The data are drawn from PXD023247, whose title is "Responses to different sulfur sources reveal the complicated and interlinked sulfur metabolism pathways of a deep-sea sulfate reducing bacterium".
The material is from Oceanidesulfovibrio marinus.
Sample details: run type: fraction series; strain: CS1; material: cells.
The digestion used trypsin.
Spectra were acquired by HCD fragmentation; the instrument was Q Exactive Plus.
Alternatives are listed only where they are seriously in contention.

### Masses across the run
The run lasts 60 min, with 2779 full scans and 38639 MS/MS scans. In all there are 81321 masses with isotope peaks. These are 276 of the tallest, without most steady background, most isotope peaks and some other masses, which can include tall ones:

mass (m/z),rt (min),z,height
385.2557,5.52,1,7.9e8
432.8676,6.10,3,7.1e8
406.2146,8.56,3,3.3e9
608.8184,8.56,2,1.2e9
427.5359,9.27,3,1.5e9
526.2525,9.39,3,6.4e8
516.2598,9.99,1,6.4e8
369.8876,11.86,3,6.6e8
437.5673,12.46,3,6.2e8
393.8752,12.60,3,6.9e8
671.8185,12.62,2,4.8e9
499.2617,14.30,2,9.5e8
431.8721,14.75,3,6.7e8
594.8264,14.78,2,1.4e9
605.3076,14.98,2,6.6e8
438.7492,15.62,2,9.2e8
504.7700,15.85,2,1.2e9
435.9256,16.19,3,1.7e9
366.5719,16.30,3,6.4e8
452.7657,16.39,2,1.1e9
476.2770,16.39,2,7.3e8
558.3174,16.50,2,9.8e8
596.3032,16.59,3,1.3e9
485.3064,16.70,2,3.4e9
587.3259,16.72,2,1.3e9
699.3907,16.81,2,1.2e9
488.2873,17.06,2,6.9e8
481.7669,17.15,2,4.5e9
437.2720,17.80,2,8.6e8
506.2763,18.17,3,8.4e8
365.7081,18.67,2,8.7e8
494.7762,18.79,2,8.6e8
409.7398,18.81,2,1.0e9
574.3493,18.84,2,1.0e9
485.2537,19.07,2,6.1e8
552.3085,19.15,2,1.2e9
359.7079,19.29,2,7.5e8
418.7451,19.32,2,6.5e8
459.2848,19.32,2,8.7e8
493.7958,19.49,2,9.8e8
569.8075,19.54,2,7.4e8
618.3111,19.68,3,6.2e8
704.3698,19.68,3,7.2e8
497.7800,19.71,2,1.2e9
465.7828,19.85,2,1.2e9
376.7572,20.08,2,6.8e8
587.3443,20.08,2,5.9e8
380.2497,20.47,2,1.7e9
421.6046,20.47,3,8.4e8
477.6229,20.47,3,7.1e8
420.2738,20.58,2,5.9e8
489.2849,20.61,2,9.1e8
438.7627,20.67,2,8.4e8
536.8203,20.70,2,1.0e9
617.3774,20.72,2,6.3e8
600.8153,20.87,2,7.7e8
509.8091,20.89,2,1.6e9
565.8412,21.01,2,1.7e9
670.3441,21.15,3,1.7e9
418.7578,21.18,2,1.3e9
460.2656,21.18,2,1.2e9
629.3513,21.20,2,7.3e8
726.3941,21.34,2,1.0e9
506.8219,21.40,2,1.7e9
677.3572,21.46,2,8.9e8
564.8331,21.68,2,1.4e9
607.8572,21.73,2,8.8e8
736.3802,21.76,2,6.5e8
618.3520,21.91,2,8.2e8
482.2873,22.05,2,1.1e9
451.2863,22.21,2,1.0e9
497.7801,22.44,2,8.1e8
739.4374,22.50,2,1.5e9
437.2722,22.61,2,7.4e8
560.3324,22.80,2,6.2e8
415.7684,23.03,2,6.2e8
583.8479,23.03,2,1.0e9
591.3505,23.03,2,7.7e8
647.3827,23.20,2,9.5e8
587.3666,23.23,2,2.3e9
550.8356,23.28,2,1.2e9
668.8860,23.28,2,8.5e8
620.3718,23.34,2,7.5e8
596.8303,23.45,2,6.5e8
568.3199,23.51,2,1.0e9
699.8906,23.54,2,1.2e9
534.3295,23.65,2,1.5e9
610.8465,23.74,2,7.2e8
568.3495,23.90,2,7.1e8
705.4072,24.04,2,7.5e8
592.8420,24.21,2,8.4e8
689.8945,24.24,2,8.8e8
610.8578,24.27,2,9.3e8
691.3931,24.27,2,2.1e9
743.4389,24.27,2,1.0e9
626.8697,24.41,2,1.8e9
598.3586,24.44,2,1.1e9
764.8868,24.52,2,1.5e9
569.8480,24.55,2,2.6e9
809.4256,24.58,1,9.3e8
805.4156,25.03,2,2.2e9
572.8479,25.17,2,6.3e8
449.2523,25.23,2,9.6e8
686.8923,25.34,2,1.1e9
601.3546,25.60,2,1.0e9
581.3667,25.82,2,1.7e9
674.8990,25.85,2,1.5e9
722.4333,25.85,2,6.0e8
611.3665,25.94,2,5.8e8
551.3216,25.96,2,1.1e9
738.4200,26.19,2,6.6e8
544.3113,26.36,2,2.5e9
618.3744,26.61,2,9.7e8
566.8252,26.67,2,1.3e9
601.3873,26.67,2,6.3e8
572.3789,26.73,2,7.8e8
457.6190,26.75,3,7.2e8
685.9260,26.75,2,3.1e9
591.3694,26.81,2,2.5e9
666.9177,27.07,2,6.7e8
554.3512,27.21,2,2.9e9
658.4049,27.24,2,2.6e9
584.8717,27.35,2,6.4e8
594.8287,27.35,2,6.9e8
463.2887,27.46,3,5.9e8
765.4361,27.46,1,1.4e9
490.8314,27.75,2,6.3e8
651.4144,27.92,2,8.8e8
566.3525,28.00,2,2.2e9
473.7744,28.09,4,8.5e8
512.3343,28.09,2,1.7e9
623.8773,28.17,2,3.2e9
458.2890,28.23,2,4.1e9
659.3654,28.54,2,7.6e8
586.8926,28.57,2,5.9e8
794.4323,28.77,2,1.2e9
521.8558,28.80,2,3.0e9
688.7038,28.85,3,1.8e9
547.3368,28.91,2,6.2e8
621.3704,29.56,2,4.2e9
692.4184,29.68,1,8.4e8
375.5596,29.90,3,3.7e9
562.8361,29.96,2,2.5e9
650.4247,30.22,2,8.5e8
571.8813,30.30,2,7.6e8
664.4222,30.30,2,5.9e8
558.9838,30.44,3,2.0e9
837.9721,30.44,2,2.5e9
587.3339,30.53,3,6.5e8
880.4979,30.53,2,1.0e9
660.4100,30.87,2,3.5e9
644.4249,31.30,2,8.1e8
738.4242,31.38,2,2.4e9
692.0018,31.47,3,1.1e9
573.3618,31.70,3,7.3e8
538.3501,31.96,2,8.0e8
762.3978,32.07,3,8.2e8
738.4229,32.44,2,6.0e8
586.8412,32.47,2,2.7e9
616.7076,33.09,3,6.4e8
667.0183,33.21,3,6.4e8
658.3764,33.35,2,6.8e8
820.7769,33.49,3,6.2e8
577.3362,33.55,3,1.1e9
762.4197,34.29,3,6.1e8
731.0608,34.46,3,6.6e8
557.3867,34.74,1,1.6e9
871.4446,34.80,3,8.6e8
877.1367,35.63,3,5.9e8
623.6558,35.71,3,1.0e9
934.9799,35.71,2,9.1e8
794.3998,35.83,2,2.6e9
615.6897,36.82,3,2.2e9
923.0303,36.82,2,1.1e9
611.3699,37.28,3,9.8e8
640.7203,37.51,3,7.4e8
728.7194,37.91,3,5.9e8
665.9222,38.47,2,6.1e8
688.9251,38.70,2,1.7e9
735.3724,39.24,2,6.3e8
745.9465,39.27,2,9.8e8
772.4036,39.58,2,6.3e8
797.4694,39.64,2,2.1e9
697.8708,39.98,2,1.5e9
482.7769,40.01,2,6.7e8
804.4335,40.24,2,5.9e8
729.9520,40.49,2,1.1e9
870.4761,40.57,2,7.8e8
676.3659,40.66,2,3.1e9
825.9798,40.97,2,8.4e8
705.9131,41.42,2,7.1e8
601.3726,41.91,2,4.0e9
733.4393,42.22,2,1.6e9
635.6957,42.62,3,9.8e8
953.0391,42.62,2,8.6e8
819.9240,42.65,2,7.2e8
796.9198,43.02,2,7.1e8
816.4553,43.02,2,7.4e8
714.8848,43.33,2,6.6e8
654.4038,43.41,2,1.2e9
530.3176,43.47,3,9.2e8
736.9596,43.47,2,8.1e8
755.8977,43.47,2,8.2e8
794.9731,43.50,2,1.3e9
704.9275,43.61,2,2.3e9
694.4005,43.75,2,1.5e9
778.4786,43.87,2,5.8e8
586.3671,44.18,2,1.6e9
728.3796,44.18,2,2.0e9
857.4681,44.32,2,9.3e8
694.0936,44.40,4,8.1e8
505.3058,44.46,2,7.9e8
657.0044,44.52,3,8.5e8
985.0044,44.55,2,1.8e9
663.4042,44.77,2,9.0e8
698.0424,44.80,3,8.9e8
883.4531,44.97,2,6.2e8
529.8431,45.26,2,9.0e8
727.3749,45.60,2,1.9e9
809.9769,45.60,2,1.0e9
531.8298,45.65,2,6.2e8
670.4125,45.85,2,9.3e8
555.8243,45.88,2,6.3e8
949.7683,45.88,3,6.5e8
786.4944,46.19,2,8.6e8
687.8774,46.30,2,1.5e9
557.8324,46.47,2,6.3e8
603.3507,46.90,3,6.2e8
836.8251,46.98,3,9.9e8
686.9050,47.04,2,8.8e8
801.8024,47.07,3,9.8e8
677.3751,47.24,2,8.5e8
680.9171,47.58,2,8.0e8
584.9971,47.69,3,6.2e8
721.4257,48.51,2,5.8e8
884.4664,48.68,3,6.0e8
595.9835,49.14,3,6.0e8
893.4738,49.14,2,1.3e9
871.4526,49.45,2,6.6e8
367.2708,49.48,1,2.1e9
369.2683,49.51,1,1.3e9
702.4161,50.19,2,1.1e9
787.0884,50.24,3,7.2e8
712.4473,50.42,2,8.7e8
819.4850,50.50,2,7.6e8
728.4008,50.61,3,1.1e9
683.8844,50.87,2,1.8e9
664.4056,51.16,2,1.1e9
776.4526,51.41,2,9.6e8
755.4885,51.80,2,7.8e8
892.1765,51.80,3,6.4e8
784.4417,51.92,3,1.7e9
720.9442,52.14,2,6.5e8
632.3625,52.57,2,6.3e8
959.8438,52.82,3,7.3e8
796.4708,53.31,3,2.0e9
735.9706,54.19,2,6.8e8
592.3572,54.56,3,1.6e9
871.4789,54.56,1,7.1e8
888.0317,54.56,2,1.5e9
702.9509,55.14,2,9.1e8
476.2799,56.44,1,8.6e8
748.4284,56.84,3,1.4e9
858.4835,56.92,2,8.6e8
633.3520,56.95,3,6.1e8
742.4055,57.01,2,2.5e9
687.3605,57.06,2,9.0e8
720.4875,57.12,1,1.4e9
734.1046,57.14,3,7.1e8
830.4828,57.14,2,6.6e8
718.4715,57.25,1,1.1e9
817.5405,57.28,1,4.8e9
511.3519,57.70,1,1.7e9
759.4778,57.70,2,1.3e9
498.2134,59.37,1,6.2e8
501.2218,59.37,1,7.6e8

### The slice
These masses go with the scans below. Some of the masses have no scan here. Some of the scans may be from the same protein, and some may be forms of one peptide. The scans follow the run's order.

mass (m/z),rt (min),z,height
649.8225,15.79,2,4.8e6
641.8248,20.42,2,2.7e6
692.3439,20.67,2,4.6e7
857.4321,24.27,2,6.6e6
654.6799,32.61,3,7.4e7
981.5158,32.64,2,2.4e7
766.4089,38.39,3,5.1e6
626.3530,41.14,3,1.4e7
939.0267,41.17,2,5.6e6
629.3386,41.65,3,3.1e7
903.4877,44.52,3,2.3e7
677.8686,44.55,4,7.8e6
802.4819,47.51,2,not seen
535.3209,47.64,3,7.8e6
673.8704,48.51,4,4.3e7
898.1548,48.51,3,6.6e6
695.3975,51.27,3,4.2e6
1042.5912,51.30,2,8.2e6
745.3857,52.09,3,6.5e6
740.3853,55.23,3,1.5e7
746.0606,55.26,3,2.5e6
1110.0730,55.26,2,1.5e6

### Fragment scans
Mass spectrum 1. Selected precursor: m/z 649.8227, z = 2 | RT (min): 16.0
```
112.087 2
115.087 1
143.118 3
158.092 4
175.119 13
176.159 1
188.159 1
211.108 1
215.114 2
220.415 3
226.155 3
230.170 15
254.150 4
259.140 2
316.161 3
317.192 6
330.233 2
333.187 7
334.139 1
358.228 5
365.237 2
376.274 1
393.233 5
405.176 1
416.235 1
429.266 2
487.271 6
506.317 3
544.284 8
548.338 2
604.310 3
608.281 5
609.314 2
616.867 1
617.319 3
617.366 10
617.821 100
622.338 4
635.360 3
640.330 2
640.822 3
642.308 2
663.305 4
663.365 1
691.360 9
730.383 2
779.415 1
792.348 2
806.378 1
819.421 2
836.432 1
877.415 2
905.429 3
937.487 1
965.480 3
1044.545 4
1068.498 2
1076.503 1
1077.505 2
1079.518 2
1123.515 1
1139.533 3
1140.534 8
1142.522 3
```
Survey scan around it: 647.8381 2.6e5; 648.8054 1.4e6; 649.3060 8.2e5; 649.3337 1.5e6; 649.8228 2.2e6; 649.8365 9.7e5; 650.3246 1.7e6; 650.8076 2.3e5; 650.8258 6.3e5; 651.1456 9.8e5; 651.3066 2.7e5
Fragment ions: 112.087 imm. R-NH3, 158.092 y1-NH3+, 175.119 y1+, 230.170 tag ion, 259.140 y2-NH3+, 316.161 y3-NH3+, 330.233 a1+, 333.187 y3+, 358.228 b1+, 429.266 b2+, 544.284 y6-CH4SO+, 548.338 a3+, 608.281 y6+, 617.821 prec-CH4SO++, 663.365 a4+, 691.360 b4+, 806.378 y8-CH4SO+, 819.421 b6+, 877.415 y9-CH4SO+
Top hit: [+229.1629]-QAFDGAM[+15.9949]GTR
Reliability: firm
Protein: Type I-E CRISPR-associated protein Cas7/Cse4/CasC (cas7e, A0ABX6ND85)
Likely interfering peptide: [+229.1629]-YLEGSGETGR, 2+, precursor 649.33. Ions: 506.317 b2+, 635.360 b3+, 663.305 y7+, 779.415 b5+, 792.348 y8+, 836.432 b6+, 905.429 y9+, 965.480 b7+

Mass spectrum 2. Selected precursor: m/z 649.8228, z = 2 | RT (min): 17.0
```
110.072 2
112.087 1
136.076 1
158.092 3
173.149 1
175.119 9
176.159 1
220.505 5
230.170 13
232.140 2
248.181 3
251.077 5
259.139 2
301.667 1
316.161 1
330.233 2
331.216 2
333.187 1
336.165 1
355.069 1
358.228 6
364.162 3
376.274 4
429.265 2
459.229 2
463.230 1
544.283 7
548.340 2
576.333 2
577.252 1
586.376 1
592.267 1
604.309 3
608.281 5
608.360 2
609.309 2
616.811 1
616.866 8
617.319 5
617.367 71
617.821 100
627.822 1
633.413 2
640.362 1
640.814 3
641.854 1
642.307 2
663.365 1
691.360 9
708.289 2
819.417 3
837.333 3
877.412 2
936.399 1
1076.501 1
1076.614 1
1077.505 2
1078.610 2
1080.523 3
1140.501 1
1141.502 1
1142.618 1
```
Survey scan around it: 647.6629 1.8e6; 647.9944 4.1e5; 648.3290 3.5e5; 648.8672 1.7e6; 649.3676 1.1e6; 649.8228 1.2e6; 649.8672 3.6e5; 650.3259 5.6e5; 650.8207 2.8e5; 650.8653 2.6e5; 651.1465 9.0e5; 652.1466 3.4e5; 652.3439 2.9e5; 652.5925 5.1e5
The same precursor as scan 1. Recurring here: scan 1's b1+, b2+, b4+, b6+, y1+, y3+ and y6+.
Fragment ions: 112.087 imm. R-NH3, 158.092 y1-NH3+, 175.119 y1+, 230.170 tag ion, 259.139 y2-NH3+, 316.161 y3-NH3+, 330.233 a1+, 333.187 y3+, 358.228 b1+, 429.265 b2+, 544.283 y6-CH4SO+, 548.340 a3+, 576.333 b3+, 608.281 y6+, 617.821 prec-CH4SO++, 640.814 prec-H2O++, 663.365 a4+, 691.360 b4+, 819.417 b6+, 877.412 y9-CH4SO+
Top hit: [+229.1629]-QAFDGAM[+15.9949]GTR
Reliability: firm
Protein: Type I-E CRISPR-associated protein Cas7/Cse4/CasC (cas7e, A0ABX6ND85)

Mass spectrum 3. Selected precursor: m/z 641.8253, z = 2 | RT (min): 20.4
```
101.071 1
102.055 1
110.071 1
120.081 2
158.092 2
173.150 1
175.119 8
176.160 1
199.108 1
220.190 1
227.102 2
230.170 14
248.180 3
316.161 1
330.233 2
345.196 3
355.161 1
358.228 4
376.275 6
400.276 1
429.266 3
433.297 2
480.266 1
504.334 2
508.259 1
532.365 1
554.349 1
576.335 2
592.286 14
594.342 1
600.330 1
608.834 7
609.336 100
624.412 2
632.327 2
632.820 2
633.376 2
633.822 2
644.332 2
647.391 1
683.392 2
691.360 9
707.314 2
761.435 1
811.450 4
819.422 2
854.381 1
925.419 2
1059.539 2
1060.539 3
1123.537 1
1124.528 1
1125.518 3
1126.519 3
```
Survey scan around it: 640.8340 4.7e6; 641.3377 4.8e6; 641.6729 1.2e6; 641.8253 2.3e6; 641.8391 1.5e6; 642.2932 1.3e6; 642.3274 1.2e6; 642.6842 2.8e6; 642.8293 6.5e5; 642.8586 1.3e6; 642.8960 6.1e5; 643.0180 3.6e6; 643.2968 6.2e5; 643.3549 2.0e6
Against scan 1, this peptide measures about 15.99 Da lighter. Recurring here: that scan's b1+, b2+, b4+, b6+ and y1+. Moved by the same mass: scan 1's y6+ to 592.286.
Fragment ions: 101.071 imm. Q, 120.081 imm. F, 158.092 y1-NH3+, 175.119 y1+, 230.170 tag ion, 316.161 y3-NH3+, 330.233 a1+, 358.228 b1+, 429.266 b2+, 576.335 b3+, 592.286 y6+, 632.820 prec-H2O++, 691.360 b4+, 707.314 y7+, 819.422 b6+, 854.381 y8+, 925.419 y9+
Top hit: [+229.1629]-QAFDGAMGTR
Reliability: firm
Protein: Type I-E CRISPR-associated protein Cas7/Cse4/CasC (cas7e, A0ABX6ND85)

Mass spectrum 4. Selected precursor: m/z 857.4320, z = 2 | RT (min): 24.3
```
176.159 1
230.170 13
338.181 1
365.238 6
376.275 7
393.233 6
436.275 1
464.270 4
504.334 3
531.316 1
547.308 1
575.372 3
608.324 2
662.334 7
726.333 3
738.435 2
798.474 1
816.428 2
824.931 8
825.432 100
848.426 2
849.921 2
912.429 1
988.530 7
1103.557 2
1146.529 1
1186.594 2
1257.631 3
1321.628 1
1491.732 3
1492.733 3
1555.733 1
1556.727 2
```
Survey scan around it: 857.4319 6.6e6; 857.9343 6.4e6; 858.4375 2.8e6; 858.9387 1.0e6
Fragment ions: 230.170 tag ion, 365.238 a1+, 376.275 y1+, 393.233 b1+, 436.275 a2+, 464.270 b2+, 504.334 y2+, 547.308 b3-CH4SO+, 575.372 y3+, 662.334 b4-CH4SO+, 726.333 b4+, 738.435 y4+, 825.432 prec-CH4SO++, 848.426 prec-H2O++, 912.429 b6-CH4SO+, 988.530 y6+, 1103.557 y7+, 1146.529 b8-CH4SO+, 1186.594 y8-CH4SO+, 1257.631 y9-CH4SO+, 1321.628 y9+
Top hit: [+229.1629]-YAM[+15.9949]DYSYAQK[+229.1629]
Reliability: firm
Protein: dTDP-glucose 4,6-dehydratase (rfbB, A0ABX6NBG7)

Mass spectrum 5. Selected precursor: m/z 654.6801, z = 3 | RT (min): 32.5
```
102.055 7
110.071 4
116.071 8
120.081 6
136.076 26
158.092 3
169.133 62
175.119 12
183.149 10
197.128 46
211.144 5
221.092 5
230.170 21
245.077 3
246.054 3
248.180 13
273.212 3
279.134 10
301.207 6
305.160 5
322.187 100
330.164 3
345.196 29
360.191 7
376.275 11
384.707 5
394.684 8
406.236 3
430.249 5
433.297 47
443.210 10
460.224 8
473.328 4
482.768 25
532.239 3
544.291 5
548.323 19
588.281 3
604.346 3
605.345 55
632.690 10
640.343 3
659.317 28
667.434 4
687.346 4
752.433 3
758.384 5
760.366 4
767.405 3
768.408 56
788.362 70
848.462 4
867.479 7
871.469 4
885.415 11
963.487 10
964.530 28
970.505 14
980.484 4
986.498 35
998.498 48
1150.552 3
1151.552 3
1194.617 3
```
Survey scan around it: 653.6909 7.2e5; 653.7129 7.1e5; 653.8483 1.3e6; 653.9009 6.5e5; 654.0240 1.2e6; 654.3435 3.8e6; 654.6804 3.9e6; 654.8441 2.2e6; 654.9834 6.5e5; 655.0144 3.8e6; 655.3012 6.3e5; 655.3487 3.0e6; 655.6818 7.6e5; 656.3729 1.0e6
Fragment ions: 102.055 imm. E, 136.076 imm. Y, 169.133 internal-PV-CO, 183.149 internal-PL-CO, 197.128 internal-PV, 211.144 internal-PL, 221.092 internal-YG, 230.170 tag ion, 245.077 internal-DE, 273.212 a1+, 301.207 b1+, 360.191 internal-PVY, 376.275 y1+, 384.707 y5++, 430.249 b2+, 433.297 y2+, 482.768 y7++, 532.239 internal-PVYGD, 544.291 b3+, 548.323 y3+, 605.345 y4+, 659.317 b4+, 758.384 y12-NH3++, 760.366 a5+, 768.408 y5+, 788.362 b5+, 867.479 y6+, 885.415 b6+, 964.530 y7+, 970.505 a7+, 980.484 b7-H2O+, 998.498 b7+, 1194.617 b9+
Top hit: [+229.1629]-AENDEPLPVYGDGK[+229.1629]
Reliability: firm
Protein: dTDP-glucose 4,6-dehydratase (rfbB, A0ABX6NBG7)

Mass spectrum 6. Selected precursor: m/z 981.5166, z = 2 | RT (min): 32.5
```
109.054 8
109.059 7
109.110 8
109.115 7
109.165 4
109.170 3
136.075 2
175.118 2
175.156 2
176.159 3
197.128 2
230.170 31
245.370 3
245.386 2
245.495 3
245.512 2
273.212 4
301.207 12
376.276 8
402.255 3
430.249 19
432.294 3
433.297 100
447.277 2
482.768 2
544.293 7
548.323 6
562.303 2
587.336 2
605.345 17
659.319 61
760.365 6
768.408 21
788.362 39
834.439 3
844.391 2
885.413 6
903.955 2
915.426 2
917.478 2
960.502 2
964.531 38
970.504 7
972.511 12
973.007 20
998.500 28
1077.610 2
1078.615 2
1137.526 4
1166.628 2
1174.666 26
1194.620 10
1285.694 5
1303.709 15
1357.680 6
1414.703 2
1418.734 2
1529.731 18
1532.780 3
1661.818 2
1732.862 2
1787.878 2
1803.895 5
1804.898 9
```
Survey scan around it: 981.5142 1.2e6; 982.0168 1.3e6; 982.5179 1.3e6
The same neutral mass as scan 5, at another charge and at about the same time. Shared peaks include that scan's b9+, y1+, y2+, y3+, y4+, y5+, y7+ and y7++.
Fragment ions: 136.075 imm. Y, 197.128 internal-PV, 230.170 tag ion, 273.212 a1+, 301.207 b1+, 376.276 y1+, 402.255 a2+, 430.249 b2+, 433.297 y2+, 482.768 y7++, 544.293 b3+, 548.323 y3+, 587.336 y4-H2O+, 605.345 y4+, 659.319 b4+, 760.365 a5+, 768.408 y5+, 788.362 b5+, 885.413 b6+, 964.531 y7+, 970.504 a7+, 972.511 prec-H2O++, 973.007 prec-NH3++, 998.500 b7+, 1077.610 y8+, 1078.615 y8+ isotope, 1166.628 a9+, 1174.666 y9+, 1194.620 b9+, 1285.694 y10-H2O+, 1303.709 y10+, 1357.680 b10+, 1414.703 b11+, 1418.734 y11+, 1529.731 b12+, 1532.780 y12+, 1661.818 y13+
Top hit: [+229.1629]-AENDEPLPVYGDGK[+229.1629]
Reliability: firm
Protein: dTDP-glucose 4,6-dehydratase (rfbB, A0ABX6NBG7)

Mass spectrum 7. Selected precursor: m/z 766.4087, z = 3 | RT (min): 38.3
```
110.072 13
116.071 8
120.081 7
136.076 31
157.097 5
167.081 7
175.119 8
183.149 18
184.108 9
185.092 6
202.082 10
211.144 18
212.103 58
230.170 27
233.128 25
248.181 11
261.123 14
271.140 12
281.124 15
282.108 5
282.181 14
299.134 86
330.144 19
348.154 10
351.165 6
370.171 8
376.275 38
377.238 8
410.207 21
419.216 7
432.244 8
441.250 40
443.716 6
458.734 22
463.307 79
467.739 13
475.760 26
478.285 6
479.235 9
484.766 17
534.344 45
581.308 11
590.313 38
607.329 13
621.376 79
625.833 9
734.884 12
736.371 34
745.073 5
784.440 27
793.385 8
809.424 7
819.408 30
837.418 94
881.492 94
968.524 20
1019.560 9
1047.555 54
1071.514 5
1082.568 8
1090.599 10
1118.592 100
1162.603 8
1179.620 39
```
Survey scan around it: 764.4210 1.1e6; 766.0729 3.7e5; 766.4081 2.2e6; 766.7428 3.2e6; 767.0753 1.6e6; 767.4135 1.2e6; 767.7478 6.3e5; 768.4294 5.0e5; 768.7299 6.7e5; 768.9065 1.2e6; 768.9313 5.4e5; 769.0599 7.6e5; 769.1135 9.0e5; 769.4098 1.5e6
Fragment ions: 120.081 imm. F, 136.076 imm. Y, 157.097 internal-SP-CO, 167.081 internal-SP-H2O, 183.149 internal-PL-CO, 184.108 internal-PN-CO, 185.092 internal-SP, 202.082 internal-NS, 211.144 internal-PL, 212.103 internal-PN, 230.170 tag ion, 233.128 internal-PY-CO, 261.123 internal-PY, 281.124 internal-PNS-H2O, 282.181 internal-PLA, 299.134 internal-PNS, 330.144 internal-SPY-H2O, 348.154 internal-SPY, 370.171 internal-APNS, 376.275 y1+, 377.238 b1+, 432.244 y6-H2O++, 441.250 y6++, 463.307 y2+, 475.760 y7-H2O++, 478.285 b2+, 484.766 y7++, 534.344 y3+, 581.308 y9-H2O++, 590.313 y9++, 607.329 b3+, 621.376 y4+, 625.833 y10++, 736.371 b4+, 784.440 y5+, 809.424 a5+, 819.408 b5-H2O+, 837.418 b5+, 881.492 y6+, 968.524 y7+, 1019.560 a7+, 1047.555 b7+, 1082.568 y8+, 1090.599 a8+, 1118.592 b8+, 1162.603 y9-NH3+, 1179.620 y9+
Top hit: [+229.1629]-FTEETPLAPNSPYSASK[+229.1629]
Reliability: firm
Protein: dTDP-glucose 4,6-dehydratase (rfbB, A0ABX6NBG7)

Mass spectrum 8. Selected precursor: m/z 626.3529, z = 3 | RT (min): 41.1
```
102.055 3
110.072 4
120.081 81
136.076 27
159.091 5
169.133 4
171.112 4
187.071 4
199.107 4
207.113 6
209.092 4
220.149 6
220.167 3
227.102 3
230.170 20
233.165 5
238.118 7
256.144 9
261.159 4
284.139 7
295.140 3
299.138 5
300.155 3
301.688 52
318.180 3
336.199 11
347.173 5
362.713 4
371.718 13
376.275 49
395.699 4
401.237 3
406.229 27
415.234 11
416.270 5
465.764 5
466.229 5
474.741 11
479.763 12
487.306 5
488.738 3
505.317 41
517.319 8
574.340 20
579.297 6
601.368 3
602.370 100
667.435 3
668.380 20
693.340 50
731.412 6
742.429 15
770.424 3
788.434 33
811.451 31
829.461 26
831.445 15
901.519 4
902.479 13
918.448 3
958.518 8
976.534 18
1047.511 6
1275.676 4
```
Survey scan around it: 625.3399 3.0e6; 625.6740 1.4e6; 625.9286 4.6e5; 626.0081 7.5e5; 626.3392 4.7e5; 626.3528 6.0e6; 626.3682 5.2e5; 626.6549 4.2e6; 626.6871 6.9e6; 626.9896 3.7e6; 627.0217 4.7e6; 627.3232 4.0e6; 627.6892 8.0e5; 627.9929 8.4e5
Fragment ions: 102.055 imm. E, 120.081 imm. F, 171.112 internal-LG, 187.071 internal-GE, 199.107 internal-EP-CO, 209.092 internal-EP-H2O, 227.102 internal-EP, 230.170 tag ion, 233.165 internal-FL-CO, 261.159 internal-FL, 300.155 internal-LGE, 301.688 y3++, 318.180 internal-FLG, 376.275 y1+, 416.270 b2+, 487.306 y2-H2O+, 505.317 y2+, 517.319 b3+, 574.340 b4+, 602.370 y3+, 731.412 y4+, 742.429 b6+, 770.424 y5-H2O+, 788.434 y5+, 811.451 b7-H2O+, 829.461 b7+, 901.519 y6+, 958.518 b8-H2O+, 976.534 b8+, 1275.676 b11+
Top hit: [+229.1629]-SVTGPASFLGEPEK[+229.1629]
Reliability: firm
Protein: ABC transporter substrate-binding protein (E8L03_09815, A0ABX6NHM9)

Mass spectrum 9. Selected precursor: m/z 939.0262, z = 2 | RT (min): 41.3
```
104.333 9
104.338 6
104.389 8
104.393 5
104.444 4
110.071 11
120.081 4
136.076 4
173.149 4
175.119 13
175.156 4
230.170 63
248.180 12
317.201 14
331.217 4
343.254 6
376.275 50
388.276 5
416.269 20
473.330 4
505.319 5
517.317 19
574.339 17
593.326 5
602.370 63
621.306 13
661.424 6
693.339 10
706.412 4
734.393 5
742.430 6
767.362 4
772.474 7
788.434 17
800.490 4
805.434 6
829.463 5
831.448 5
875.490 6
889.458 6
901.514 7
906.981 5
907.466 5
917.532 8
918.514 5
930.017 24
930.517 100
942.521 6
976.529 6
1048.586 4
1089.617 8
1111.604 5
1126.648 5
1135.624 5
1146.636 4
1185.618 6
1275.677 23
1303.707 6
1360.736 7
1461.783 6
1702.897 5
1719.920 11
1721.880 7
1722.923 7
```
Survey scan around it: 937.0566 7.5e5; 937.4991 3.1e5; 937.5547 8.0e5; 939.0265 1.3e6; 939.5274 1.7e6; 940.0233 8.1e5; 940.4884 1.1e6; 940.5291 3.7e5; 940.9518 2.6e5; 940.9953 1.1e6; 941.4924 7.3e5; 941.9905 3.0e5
The same neutral mass as scan 8, at another charge and at about the same time. Recurring here: that scan's b7+, b8+, b11+, y1+, y2+, y3+, y5+ and y6+.
Fragment ions: 120.081 imm. F, 230.170 tag ion, 317.201 b1+, 376.275 y1+, 388.276 a2+, 416.269 b2+, 505.319 y2+, 517.317 b3+, 574.339 b4+, 602.370 y3+, 742.430 b6+, 788.434 y5+, 829.463 b7+, 901.514 y6+, 930.017 prec-H2O++, 930.517 prec-NH3++, 976.529 b8+, 1048.586 y7+, 1089.617 b9+, 1135.624 y8+, 1146.636 b10+, 1275.677 b11+, 1303.707 y10+, 1360.736 y11+, 1461.783 y12+
Top hit: [+229.1629]-SVTGPASFLGEPEK[+229.1629]
Reliability: firm
Protein: ABC transporter substrate-binding protein (E8L03_09815, A0ABX6NHM9)

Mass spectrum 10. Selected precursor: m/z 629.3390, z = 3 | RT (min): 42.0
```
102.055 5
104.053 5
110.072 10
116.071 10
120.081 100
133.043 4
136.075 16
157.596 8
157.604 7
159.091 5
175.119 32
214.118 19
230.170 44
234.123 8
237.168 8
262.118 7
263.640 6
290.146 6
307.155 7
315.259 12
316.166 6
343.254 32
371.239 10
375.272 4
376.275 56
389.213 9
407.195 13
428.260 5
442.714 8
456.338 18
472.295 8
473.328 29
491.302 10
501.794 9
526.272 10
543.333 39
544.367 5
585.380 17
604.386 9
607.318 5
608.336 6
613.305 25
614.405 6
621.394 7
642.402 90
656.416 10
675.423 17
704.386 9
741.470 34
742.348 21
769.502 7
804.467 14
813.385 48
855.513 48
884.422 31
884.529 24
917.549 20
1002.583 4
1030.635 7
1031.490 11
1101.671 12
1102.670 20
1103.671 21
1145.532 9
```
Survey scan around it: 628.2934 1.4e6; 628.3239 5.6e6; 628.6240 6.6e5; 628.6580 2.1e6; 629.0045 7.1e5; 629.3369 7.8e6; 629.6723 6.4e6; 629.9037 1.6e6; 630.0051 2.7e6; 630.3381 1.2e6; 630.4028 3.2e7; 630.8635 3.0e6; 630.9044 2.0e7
Fragment ions: 102.055 imm. E, 110.072 imm. H, 120.081 imm. F, 175.119 y1+, 214.118 internal-VN, 230.170 tag ion, 234.123 internal-NF-CO, 262.118 internal-NF, 263.640 y4++, 290.146 y2+, 307.155 y5++, 315.259 a1+, 343.254 b1+, 389.213 y3+, 407.195 y7++, 442.714 y8++, 472.295 b2+, 526.272 y4+, 543.333 b3+, 613.305 y5+, 614.405 a4+, 642.402 b4+, 741.470 b5+, 742.348 y6+, 813.385 y7+, 855.513 b6+, 884.422 y8+, 1002.583 b7+, 1031.490 y9+, 1145.532 y10+
Top hit: [+229.1629]-IEAVVNFAAESHVDR
Reliability: firm
Protein: dTDP-glucose 4,6-dehydratase (rfbB, A0ABX6NBG7)

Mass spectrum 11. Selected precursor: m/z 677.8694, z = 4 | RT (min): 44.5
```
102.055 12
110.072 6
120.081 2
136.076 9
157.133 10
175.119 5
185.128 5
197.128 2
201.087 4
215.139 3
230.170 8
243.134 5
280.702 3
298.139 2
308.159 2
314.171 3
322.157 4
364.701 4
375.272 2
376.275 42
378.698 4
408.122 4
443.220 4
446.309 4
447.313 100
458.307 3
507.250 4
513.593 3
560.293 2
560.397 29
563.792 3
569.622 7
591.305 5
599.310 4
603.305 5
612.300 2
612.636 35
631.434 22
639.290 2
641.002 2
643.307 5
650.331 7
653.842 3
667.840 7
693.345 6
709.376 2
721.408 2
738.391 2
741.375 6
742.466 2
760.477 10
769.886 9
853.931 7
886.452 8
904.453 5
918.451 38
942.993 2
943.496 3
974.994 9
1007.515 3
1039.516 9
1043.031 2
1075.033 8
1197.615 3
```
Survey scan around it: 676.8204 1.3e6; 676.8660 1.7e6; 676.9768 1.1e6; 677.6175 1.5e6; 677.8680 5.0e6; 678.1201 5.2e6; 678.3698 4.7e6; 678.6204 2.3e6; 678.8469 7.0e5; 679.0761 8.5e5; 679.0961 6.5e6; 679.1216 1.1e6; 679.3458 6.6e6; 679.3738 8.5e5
Fragment ions: 102.055 imm. E, 110.072 imm. H, 120.081 imm. F, 157.133 internal-LA-CO, 185.128 internal-LA, 201.087 internal-AE, 215.139 internal-IE-CO, 230.170 tag ion, 243.134 internal-IE, 280.702 y3++, 298.139 internal-PAE, 314.171 internal-AEI, 322.157 b3++, 376.275 y1+, 378.698 b4++, 443.220 b5++, 447.313 y2+, 507.250 b6++, 513.593 b11+++, 560.397 y3+, 563.792 b7++, 569.622 b13+++, 599.310 b8++, 612.636 b14+++, 631.434 y4+, 643.307 b3+, 650.331 b15+++, 667.840 b9++, 693.345 b16+++, 741.375 b10++, 742.466 y5-H2O+, 760.477 y5+, 769.886 b11++, 853.931 b13++, 918.451 b14++, 974.994 b15++, 1039.516 b16++, 1075.033 b17++, 1197.615 b8+
Top hit: [+229.1629]-EM[+15.9949]HIEQLAHFGPAEIEAIAK[+229.1629]
Reliability: firm
Protein: Type I-E CRISPR-associated protein Cas7/Cse4/CasC (cas7e, A0ABX6ND85)

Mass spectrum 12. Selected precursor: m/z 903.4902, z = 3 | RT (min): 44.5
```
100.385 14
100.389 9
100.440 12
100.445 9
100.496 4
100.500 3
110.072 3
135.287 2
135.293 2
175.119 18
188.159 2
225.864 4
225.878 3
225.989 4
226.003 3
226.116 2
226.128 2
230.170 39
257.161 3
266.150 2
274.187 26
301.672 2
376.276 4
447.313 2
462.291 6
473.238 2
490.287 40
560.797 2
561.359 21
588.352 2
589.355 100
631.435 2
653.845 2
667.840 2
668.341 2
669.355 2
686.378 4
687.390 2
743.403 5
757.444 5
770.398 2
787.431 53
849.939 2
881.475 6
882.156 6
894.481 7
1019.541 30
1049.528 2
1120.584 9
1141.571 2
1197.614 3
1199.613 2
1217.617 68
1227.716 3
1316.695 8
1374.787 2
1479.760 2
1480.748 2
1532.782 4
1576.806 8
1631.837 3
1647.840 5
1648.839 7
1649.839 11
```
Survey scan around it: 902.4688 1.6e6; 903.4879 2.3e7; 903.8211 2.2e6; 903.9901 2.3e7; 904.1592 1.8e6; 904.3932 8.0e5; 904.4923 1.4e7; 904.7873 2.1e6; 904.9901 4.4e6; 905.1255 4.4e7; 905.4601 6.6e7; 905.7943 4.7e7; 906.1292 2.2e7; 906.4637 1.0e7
Same neutral mass as scan 11, at another charge and at about the same time. Shared peaks include scan 11's b8+, b9++, y1+, y2+ and y4+.
Fragment ions: 110.072 imm. H, 230.170 tag ion, 376.276 y1+, 447.313 y2+, 631.435 y4+, 667.840 b9++, 668.341 b9++ isotope, 882.156 prec-CH4SO+++, 1197.614 b8+, 1227.716 y10+, 1374.787 y11+
Top hit: [+229.1629]-EM[+15.9949]HIEQLAHFGPAEIEAIAK[+229.1629]
Reliability: good
Protein: Type I-E CRISPR-associated protein Cas7/Cse4/CasC (cas7e, A0ABX6ND85)

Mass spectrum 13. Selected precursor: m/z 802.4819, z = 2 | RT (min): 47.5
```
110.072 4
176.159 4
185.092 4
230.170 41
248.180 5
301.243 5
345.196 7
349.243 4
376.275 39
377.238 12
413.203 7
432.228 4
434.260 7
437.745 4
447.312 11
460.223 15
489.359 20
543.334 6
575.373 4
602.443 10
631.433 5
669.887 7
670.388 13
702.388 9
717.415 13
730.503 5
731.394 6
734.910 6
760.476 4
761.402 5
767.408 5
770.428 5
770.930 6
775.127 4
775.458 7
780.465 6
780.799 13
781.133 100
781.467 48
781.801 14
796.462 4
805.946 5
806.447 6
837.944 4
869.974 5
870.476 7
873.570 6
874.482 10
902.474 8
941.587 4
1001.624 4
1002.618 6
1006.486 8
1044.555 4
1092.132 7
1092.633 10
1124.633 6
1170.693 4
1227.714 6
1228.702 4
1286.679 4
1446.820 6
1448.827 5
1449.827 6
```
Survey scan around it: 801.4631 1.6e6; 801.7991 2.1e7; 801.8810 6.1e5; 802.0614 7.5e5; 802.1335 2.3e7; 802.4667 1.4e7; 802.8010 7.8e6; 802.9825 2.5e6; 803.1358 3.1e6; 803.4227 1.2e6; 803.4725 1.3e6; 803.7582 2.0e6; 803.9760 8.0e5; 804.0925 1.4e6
Compared with scan 11, the neutral mass is about 1104.50 Da lighter. Recurring here: that scan's y1+, y2+, y4+ and y5+.
Fragment ions: 230.170 tag ion, 349.243 a1+, 376.275 y1+, 377.238 b1+, 434.260 b2+, 447.312 y2+, 631.433 y4+, 731.394 b5+, 760.476 y5+, 1044.555 b8+, 1170.693 y9+, 1227.714 y10+
Top hit: [+229.1629]-FGPAEIEAIAK[+229.1629]
Reliability: good
Protein: Type I-E CRISPR-associated protein Cas7/Cse4/CasC (cas7e, A0ABX6ND85)

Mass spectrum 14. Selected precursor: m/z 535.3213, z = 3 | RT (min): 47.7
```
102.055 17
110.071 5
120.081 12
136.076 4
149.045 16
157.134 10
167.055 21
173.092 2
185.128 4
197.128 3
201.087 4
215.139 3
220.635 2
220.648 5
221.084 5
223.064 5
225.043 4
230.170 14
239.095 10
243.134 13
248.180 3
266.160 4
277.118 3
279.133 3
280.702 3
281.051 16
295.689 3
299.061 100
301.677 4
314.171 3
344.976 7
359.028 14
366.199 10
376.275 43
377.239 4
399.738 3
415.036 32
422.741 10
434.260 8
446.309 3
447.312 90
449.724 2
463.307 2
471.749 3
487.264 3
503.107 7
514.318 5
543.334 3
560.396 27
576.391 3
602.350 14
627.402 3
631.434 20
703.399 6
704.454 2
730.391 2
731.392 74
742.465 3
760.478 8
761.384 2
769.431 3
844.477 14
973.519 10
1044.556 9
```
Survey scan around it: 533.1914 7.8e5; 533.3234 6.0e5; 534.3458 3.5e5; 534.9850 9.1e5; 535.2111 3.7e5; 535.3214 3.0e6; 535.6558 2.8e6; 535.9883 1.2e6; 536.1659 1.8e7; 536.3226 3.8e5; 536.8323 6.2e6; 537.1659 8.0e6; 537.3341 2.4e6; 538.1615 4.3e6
The same neutral mass as scan 13, at another charge and at about the same time. Recurring here: scan 13's b1+, b2+, b5+, b8+, y1+, y2+, y4+ and y5+.
Fragment ions: 102.055 imm. E, 120.081 imm. F, 157.134 internal-AI-CO, 173.092 internal-AE-CO, 185.128 internal-AI, 201.087 internal-AE, 215.139 internal-EI-CO, 230.170 tag ion, 243.134 internal-EI, 280.702 y3++, 314.171 internal-AEI, 376.275 y1+, 377.239 b1+, 434.260 b2+, 447.312 y2+, 560.396 y3+, 602.350 b4+, 631.434 y4+, 703.399 a5+, 731.392 b5+, 742.465 y5-H2O+, 760.478 y5+, 844.477 b6+, 973.519 b7+, 1044.556 b8+
Top hit: [+229.1629]-FGPAEIEAIAK[+229.1629]
Reliability: firm
Protein: Type I-E CRISPR-associated protein Cas7/Cse4/CasC (cas7e, A0ABX6ND85)

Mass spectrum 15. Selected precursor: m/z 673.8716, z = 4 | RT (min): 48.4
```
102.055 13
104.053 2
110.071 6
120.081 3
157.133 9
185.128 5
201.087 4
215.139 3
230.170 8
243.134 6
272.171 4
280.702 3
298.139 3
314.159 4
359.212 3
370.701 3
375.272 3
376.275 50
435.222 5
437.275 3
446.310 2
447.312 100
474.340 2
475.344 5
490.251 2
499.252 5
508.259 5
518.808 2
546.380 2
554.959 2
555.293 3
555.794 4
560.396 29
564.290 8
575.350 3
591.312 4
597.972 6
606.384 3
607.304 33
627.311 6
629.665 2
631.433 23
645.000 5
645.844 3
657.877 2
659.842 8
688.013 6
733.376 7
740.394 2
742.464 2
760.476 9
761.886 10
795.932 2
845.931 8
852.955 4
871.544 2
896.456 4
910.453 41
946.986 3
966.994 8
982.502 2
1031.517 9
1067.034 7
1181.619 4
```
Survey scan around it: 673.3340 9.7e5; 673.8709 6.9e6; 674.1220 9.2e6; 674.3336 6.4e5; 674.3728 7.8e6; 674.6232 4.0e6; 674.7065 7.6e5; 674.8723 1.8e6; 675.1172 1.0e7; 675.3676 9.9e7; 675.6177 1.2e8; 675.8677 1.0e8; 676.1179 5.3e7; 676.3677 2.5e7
Against scan 11, this peptide measures about 15.99 Da lighter. Shared peaks include that scan's y1+, y2+, y3+, y3++, y4+ and y5+. Shifted by that mass, divided by the ion's charge: scan 11's b3+ to 627.311, b3++ to 314.159, b4++ to 370.701, b5++ to 435.222, b6++ to 499.252.
Fragment ions: 102.055 imm. E, 104.053 imm. M, 110.071 imm. H, 120.081 imm. F, 157.133 internal-LA-CO, 185.128 internal-LA, 201.087 internal-AE, 215.139 internal-IE-CO, 230.170 tag ion, 243.134 internal-IE, 280.702 y3++, 298.139 internal-PAE, 314.159 b3++, 359.212 b1+, 370.701 b4++, 376.275 y1+, 435.222 b5++, 447.312 y2+, 490.251 b2+, 499.252 b6++, 508.259 b11+++, 555.794 b7++, 560.396 y3+, 564.290 b13+++, 591.312 b8++, 607.304 b14+++, 627.311 b3+, 631.433 y4+, 645.000 b15+++, 659.842 b9++, 688.013 b16+++, 733.376 b10++, 740.394 b4+, 742.464 y5-H2O+, 760.476 y5+, 761.886 b11++, 845.931 b13++, 910.453 b14++, 966.994 b15++, 1031.517 b16++, 1067.034 b17++, 1181.619 b8+
Top hit: [+229.1629]-EMHIEQLAHFGPAEIEAIAK[+229.1629]
Reliability: firm
Protein: Type I-E CRISPR-associated protein Cas7/Cse4/CasC (cas7e, A0ABX6ND85)

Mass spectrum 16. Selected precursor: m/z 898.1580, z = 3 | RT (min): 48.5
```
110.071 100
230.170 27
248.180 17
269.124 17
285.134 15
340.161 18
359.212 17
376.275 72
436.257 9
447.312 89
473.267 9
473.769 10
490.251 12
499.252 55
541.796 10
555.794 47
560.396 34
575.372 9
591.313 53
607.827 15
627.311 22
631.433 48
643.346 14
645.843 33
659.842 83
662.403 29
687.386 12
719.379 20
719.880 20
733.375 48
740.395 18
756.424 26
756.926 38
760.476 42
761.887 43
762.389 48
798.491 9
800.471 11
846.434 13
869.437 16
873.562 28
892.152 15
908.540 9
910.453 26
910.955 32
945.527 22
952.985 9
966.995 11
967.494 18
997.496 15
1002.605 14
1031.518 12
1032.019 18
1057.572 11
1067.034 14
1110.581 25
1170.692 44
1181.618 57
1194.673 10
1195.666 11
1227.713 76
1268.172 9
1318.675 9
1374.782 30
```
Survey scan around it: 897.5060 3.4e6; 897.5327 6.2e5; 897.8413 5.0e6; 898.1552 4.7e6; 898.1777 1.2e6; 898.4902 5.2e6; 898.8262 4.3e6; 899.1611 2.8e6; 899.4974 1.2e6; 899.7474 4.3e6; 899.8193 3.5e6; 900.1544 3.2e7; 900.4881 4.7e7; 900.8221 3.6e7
Same neutral mass as scan 15, at another charge and at about the same time. The peaks in common include that scan's b15++, b16++, b17++, y1+, y2+, y3+, y4+ and y5+.
Fragment ions: 110.071 imm. H, 230.170 tag ion, 285.134 internal-HF, 359.212 b1+, 376.275 y1+, 447.312 y2+, 490.251 b2+, 499.252 b6++, 555.794 b7++, 560.396 y3+, 591.313 b8++, 627.311 b3+, 631.433 y4+, 659.842 b9++, 733.375 b10++, 740.395 b4+, 756.424 y12++, 756.926 y12++ isotope, 760.476 y5+, 761.887 b11++, 762.389 b11++ isotope, 869.437 b5+, 873.562 y6+, 892.152 prec-H2O+++, 910.453 b14++, 910.955 b14++ isotope, 966.995 b15++, 967.494 b15++ isotope, 997.496 b6+, 1002.605 y7+, 1031.518 b16++, 1032.019 b16++ isotope, 1067.034 b17++, 1110.581 b7+, 1170.692 y9+, 1181.618 b8+, 1227.713 y10+, 1318.675 b9+, 1374.782 y11+
Top hit: [+229.1629]-EMHIEQLAHFGPAEIEAIAK[+229.1629]
Reliability: firm
Protein: Type I-E CRISPR-associated protein Cas7/Cse4/CasC (cas7e, A0ABX6ND85)

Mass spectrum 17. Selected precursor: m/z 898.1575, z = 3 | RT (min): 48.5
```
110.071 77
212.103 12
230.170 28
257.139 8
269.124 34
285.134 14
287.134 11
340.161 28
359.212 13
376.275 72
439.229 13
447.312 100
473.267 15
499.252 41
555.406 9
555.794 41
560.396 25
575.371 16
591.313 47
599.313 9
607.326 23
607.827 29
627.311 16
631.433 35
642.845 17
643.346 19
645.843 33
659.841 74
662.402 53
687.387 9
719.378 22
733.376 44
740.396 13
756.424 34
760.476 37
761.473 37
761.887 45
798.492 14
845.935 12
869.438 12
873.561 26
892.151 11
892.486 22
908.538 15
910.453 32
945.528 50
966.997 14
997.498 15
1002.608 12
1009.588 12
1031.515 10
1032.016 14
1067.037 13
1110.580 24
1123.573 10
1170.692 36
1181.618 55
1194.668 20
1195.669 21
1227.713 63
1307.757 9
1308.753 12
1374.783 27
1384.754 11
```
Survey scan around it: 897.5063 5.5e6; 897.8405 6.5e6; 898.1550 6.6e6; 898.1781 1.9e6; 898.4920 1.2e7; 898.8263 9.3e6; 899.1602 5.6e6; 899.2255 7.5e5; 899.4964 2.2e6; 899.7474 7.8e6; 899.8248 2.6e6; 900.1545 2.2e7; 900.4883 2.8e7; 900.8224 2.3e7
The same precursor as scan 16 and at about the same time. Shared peaks include that scan's y4+, y5+, y6+, y7+, y9+, y10+, y11+ and y12++.
Fragment ions: 110.071 imm. H, 230.170 tag ion, 257.139 internal-HF-CO, 285.134 internal-HF, 359.212 b1+, 376.275 y1+, 447.312 y2+, 499.252 b6++, 555.794 b7++, 560.396 y3+, 591.313 b8++, 599.313 a3+, 627.311 b3+, 631.433 y4+, 659.841 b9++, 733.376 b10++, 740.396 b4+, 756.424 y12++, 760.476 y5+, 761.887 b11++, 845.935 b13++, 869.438 b5+, 873.561 y6+, 892.151 prec-H2O+++, 892.486 prec-NH3+++, 910.453 b14++, 966.997 b15++, 997.498 b6+, 1002.608 y7+, 1031.515 b16++, 1032.016 b16++ isotope, 1067.037 b17++, 1110.580 b7+, 1123.573 b18++, 1170.692 y9+, 1181.618 b8+, 1227.713 y10+, 1374.783 y11+
Top hit: [+229.1629]-EMHIEQLAHFGPAEIEAIAK[+229.1629]
Reliability: firm
Protein: Type I-E CRISPR-associated protein Cas7/Cse4/CasC (cas7e, A0ABX6ND85)

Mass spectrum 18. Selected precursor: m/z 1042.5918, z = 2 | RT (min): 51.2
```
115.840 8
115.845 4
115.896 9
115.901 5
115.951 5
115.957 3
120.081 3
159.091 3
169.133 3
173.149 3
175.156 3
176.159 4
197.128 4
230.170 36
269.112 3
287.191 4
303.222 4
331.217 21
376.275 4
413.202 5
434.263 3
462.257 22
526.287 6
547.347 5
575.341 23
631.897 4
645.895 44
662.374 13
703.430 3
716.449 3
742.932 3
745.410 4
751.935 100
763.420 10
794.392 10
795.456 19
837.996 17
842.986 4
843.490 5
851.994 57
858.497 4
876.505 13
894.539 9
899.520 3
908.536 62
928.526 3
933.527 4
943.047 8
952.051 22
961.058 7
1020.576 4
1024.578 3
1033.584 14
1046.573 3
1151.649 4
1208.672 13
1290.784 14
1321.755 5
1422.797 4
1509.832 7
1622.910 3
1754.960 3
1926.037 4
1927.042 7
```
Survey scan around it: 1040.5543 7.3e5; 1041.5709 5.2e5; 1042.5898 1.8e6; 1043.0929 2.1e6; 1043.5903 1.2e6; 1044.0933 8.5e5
Fragment ions: 230.170 tag ion, 269.112 y2+, 303.222 a1+, 331.217 b1+, 413.202 internal-PDSL, 434.263 a2+, 462.257 b2+, 526.287 internal-PDSLI, 547.347 a3+, 575.341 b3+, 645.895 b8++, 662.374 b4+, 742.932 b10-H2O++, 745.410 b5-H2O+, 751.935 b10++, 763.420 b5+, 794.392 y7+, 795.456 b11++, 842.986 b12-H2O++, 843.490 b12-H2O++ isotope, 851.994 b12++, 858.497 b6-H2O+, 876.505 b6+, 908.536 b13++, 933.527 b7+, 943.047 b14-H2O++, 952.051 b14++, 1033.584 prec-H2O++, 1151.649 y8+, 1208.672 y9+, 1290.784 b8+, 1321.755 y10+, 1422.797 y11+, 1509.832 y12+, 1622.910 y13+
Top hit: [+229.1629]-TMLSTLGK[+229.1629]PDSLISY
Reliability: firm
Protein: dTDP-glucose 4,6-dehydratase (rfbB, A0ABX6NBG7)

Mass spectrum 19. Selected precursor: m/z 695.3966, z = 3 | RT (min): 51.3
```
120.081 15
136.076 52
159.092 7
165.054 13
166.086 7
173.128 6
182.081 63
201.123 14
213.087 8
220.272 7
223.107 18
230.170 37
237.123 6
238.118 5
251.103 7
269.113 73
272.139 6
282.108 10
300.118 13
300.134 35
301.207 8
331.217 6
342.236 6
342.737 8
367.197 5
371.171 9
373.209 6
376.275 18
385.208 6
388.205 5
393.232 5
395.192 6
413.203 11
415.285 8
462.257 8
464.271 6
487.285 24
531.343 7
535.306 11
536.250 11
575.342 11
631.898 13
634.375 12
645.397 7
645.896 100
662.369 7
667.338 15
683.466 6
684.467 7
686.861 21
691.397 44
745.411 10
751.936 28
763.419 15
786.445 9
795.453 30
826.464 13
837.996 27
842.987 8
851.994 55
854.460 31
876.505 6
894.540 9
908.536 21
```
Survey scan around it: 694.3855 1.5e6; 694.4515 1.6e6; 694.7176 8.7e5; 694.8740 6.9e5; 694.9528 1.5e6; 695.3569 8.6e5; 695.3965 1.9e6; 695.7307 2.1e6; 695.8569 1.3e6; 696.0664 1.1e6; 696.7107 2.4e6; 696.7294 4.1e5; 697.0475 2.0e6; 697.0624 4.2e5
The same neutral mass as scan 18, at another charge and at about the same time. The peaks in common include scan 18's b5+, b6+, b8++, b10++, b11++, b12++, b13++ and y2+.
Fragment ions: 136.076 imm. Y, 173.128 internal-LS-CO, 182.081 y1+, 201.123 internal-LS, 213.087 internal-PD, 230.170 tag ion, 251.103 y2-H2O+, 269.113 y2+, 282.108 internal-PDS-H2O, 300.118 internal-PDS, 331.217 b1+, 413.203 internal-PDSL, 415.285 internal-GK[+229.1629], 462.257 b2+, 575.342 b3+, 634.375 a4+, 645.896 b8++, 662.369 b4+, 745.411 b5-H2O+, 751.936 b10++, 763.419 b5+, 786.445 b11-H2O++, 795.453 b11++, 842.987 b12-H2O++, 851.994 b12++, 876.505 b6+, 908.536 b13++
Top hit: [+229.1629]-TMLSTLGK[+229.1629]PDSLISY
Reliability: firm
Protein: dTDP-glucose 4,6-dehydratase (rfbB, A0ABX6NBG7)

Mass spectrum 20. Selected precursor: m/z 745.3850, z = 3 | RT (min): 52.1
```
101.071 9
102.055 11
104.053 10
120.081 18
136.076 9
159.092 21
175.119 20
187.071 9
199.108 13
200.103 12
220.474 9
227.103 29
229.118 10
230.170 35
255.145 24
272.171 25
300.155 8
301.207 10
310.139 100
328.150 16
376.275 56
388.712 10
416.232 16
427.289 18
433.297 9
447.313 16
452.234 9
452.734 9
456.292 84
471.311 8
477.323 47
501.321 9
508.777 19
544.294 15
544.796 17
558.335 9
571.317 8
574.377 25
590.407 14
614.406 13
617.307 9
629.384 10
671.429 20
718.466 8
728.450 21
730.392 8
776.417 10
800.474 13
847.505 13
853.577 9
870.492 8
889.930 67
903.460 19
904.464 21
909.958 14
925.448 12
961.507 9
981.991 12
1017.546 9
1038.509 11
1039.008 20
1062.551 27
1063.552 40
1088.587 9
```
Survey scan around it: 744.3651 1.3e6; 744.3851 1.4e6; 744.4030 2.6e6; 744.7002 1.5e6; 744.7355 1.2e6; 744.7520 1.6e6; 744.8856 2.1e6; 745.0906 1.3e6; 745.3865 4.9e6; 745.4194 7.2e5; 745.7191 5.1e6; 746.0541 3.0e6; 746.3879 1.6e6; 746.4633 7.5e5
Fragment ions: 102.055 imm. E, 104.053 imm. M, 175.119 y1+, 230.170 tag ion, 558.335 y6+, 629.384 b4+, 776.417 b5+
Top hit: [+229.1629]-NTALM[+15.9949]LADMINENGGVLGR
Reliability: good
Protein: ABC transporter substrate-binding protein (E8L03_09815, A0ABX6NHM9)

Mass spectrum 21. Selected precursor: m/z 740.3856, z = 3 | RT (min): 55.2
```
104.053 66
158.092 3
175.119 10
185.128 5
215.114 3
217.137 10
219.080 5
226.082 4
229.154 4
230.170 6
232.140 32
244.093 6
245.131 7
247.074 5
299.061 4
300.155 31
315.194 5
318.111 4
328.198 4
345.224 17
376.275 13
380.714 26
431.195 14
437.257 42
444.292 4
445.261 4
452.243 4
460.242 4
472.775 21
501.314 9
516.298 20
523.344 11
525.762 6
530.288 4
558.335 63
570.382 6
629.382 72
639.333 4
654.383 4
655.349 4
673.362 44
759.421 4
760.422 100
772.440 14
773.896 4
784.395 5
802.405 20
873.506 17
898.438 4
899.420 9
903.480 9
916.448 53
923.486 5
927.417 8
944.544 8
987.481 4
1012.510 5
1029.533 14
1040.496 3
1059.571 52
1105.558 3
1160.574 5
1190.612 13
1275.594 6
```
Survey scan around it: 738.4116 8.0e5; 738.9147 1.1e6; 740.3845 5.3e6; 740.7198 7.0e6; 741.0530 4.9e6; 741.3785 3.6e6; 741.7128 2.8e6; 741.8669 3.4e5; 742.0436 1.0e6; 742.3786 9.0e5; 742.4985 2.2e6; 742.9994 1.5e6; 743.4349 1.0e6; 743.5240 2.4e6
Against scan 20, the neutral mass is about 15.00 Da lighter. The peaks in common include scan 20's b4+, y1+ and y6+.
Fragment ions: 104.053 imm. M, 158.092 y1-NH3+, 175.119 y1+, 185.128 internal-AL, 215.114 y2-NH3+, 217.137 internal-LM-CO, 219.080 internal-DM-CO, 226.082 internal-NE-H2O, 230.170 tag ion, 232.140 y2+, 244.093 internal-NE, 245.131 internal-LM, 247.074 internal-DM, 300.155 internal-LAD, 318.111 internal-ADM, 328.198 y3-NH3+, 345.224 y3+, 431.195 internal-MLAD, 444.292 y4+, 445.261 b2+, 501.314 y5+, 516.298 b3+, 558.335 y6+, 629.382 b4+, 673.362 y7+, 760.422 b5+, 784.395 y8-H2O+, 802.405 y8+, 873.506 b6+, 898.438 y9-H2O+, 899.420 y9-NH3+, 916.448 y9+, 944.544 b7+, 1012.510 y10-NH3+, 1029.533 y10+, 1059.571 b8+, 1160.574 y11+, 1190.612 b9+, 1275.594 y12+
Top hit: [+229.1629]-NTALMLADMINEN[+0.9840]GGVLGR
Reliability: firm
Protein: ABC transporter substrate-binding protein (E8L03_09815, A0ABX6NHM9)

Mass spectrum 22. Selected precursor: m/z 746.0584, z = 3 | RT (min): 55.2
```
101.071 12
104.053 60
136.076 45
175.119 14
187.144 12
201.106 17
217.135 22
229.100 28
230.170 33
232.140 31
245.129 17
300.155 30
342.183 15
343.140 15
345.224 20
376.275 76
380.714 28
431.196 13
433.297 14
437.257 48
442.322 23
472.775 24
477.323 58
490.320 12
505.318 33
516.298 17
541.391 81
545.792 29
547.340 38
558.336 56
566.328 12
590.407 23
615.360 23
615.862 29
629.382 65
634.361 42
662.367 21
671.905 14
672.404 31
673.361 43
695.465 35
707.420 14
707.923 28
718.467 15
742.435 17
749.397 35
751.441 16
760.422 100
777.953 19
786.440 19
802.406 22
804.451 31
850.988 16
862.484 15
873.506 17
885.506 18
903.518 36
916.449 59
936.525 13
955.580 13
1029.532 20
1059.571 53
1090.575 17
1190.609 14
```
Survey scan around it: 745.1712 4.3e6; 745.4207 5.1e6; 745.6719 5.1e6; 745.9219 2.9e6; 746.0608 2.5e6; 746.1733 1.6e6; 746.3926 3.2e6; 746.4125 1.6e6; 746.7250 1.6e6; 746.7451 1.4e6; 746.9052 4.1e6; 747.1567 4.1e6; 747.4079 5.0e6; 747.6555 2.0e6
Fragment ions: 104.053 imm. M, 175.119 y1+, 230.170 tag ion, 232.140 y2+, 300.155 internal-LAD, 345.224 y3+, 431.196 internal-MLAD, 516.298 b3+, 558.336 y6+, 629.382 b4+, 673.361 y7+, 760.422 b5+, 802.406 y8+, 873.506 b6+, 916.449 y9+, 1029.532 y10+, 1059.571 b8+
Top hit: [+229.1629]-NTALMLADM[+15.9949]INEN[+0.9840]GGVLGR picked at isotope +1
Reliability: good
Protein: ABC transporter substrate-binding protein (E8L03_09815, A0ABX6NHM9)

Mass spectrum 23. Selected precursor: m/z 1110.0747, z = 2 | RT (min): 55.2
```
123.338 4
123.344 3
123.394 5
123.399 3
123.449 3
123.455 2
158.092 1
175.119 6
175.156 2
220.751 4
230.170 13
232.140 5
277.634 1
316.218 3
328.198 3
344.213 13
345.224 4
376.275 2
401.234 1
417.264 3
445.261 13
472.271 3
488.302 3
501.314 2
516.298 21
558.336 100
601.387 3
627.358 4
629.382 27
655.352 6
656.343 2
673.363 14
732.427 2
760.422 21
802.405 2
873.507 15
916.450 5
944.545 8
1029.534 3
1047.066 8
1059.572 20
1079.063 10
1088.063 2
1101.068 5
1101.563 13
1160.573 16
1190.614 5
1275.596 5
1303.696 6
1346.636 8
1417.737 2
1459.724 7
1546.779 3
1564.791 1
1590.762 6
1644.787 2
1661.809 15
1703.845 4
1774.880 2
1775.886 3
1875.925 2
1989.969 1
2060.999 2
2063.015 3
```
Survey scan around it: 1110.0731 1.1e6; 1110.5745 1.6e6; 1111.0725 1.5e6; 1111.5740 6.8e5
The same neutral mass as scan 21, in a different charge state and at about the same time. Shared peaks include scan 21's y5+, y6+, y7+, y8+, y9+, y10+, y11+ and y12+.
Fragment ions: 158.092 y1-NH3+, 175.119 y1+, 230.170 tag ion, 232.140 y2+, 316.218 a1+, 328.198 y3-NH3+, 344.213 b1+, 345.224 y3+, 417.264 a2+, 445.261 b2+, 488.302 a3+, 501.314 y5+, 516.298 b3+, 558.336 y6+, 601.387 a4+, 629.382 b4+, 673.363 y7+, 732.427 a5+, 760.422 b5+, 802.405 y8+, 873.507 b6+, 916.450 y9+, 944.545 b7+, 1029.534 y10+, 1059.572 b8+, 1101.068 prec-H2O++, 1101.563 prec-NH3++, 1160.573 y11+, 1190.614 b9+, 1275.596 y12+, 1303.696 b10+, 1346.636 y13+, 1417.737 b11+, 1459.724 y14+, 1546.779 b12+, 1590.762 y15+, 1644.787 b13-NH3+, 1661.809 b13+, 1703.845 y16+, 1774.880 y17+, 1775.886 y17+ isotope, 1875.925 y18+
Top hit: [+229.1629]-NTALMLADMINEN[+0.9840]GGVLGR
Reliability: firm
Protein: ABC transporter substrate-binding protein (E8L03_09815, A0ABX6NHM9)

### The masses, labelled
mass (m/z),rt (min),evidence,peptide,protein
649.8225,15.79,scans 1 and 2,[+229.1629]-QAFDGAM[+15.9949]GTR,cas7e
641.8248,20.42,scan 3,[+229.1629]-QAFDGAMGTR,cas7e
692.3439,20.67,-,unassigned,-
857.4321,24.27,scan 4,[+229.1629]-YAM[+15.9949]DYSYAQK[+229.1629],rfbB
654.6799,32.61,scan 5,[+229.1629]-AENDEPLPVYGDGK[+229.1629],rfbB
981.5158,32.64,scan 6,[+229.1629]-AENDEPLPVYGDGK[+229.1629],rfbB
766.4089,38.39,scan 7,[+229.1629]-FTEETPLAPNSPYSASK[+229.1629],rfbB
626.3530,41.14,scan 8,[+229.1629]-SVTGPASFLGEPEK[+229.1629],ABC transporter substrate-binding protein (A0ABX6NHM9)
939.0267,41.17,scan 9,[+229.1629]-SVTGPASFLGEPEK[+229.1629],ABC transporter substrate-binding protein (A0ABX6NHM9)
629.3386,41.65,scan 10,[+229.1629]-IEAVVNFAAESHVDR,rfbB
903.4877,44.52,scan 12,[+229.1629]-EM[+15.9949]HIEQLAHFGPAEIEAIAK[+229.1629],cas7e
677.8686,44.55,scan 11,[+229.1629]-EM[+15.9949]HIEQLAHFGPAEIEAIAK[+229.1629],cas7e
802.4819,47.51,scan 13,[+229.1629]-FGPAEIEAIAK[+229.1629],cas7e
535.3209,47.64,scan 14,[+229.1629]-FGPAEIEAIAK[+229.1629],cas7e
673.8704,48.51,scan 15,[+229.1629]-EMHIEQLAHFGPAEIEAIAK[+229.1629],cas7e
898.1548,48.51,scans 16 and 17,[+229.1629]-EMHIEQLAHFGPAEIEAIAK[+229.1629],cas7e
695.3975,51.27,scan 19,[+229.1629]-TMLSTLGK[+229.1629]PDSLISY,rfbB
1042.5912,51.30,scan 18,[+229.1629]-TMLSTLGK[+229.1629]PDSLISY,rfbB
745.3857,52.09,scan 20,[+229.1629]-NTALM[+15.9949]LADMINENGGVLGR,ABC transporter substrate-binding protein (A0ABX6NHM9)
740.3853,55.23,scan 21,[+229.1629]-NTALMLADMINEN[+0.9840]GGVLGR,ABC transporter substrate-binding protein (A0ABX6NHM9)
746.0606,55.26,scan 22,[+229.1629]-NTALMLADM[+15.9949]INEN[+0.9840]GGVLGR picked at isotope +1,ABC transporter substrate-binding protein (A0ABX6NHM9)
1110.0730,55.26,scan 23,[+229.1629]-NTALMLADMINEN[+0.9840]GGVLGR,ABC transporter substrate-binding protein (A0ABX6NHM9)

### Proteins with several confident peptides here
- Scans 1, 2, 3, 11, 12, 13, 14, 15, 16 and 17: 3 peptides of Type I-E CRISPR-associated protein Cas7/Cse4/CasC (cas7e, A0ABX6ND85). These scans cover residues 56-65 and 151-170 of its 390 residues.
- Scans 4, 5, 6, 7, 10, 18 and 19: 5 peptides of dTDP-glucose 4,6-dehydratase (rfbB, A0ABX6NBG7). These scans cover residues 78-92, 141-157, 201-214, 258-272 and 283-292 of its 340 residues.
- Scans 8, 9, 20, 21, 22 and 23: 2 peptides of ABC transporter substrate-binding protein (E8L03_09815, A0ABX6NHM9). These scans cover residues 32-64 of its 378 residues.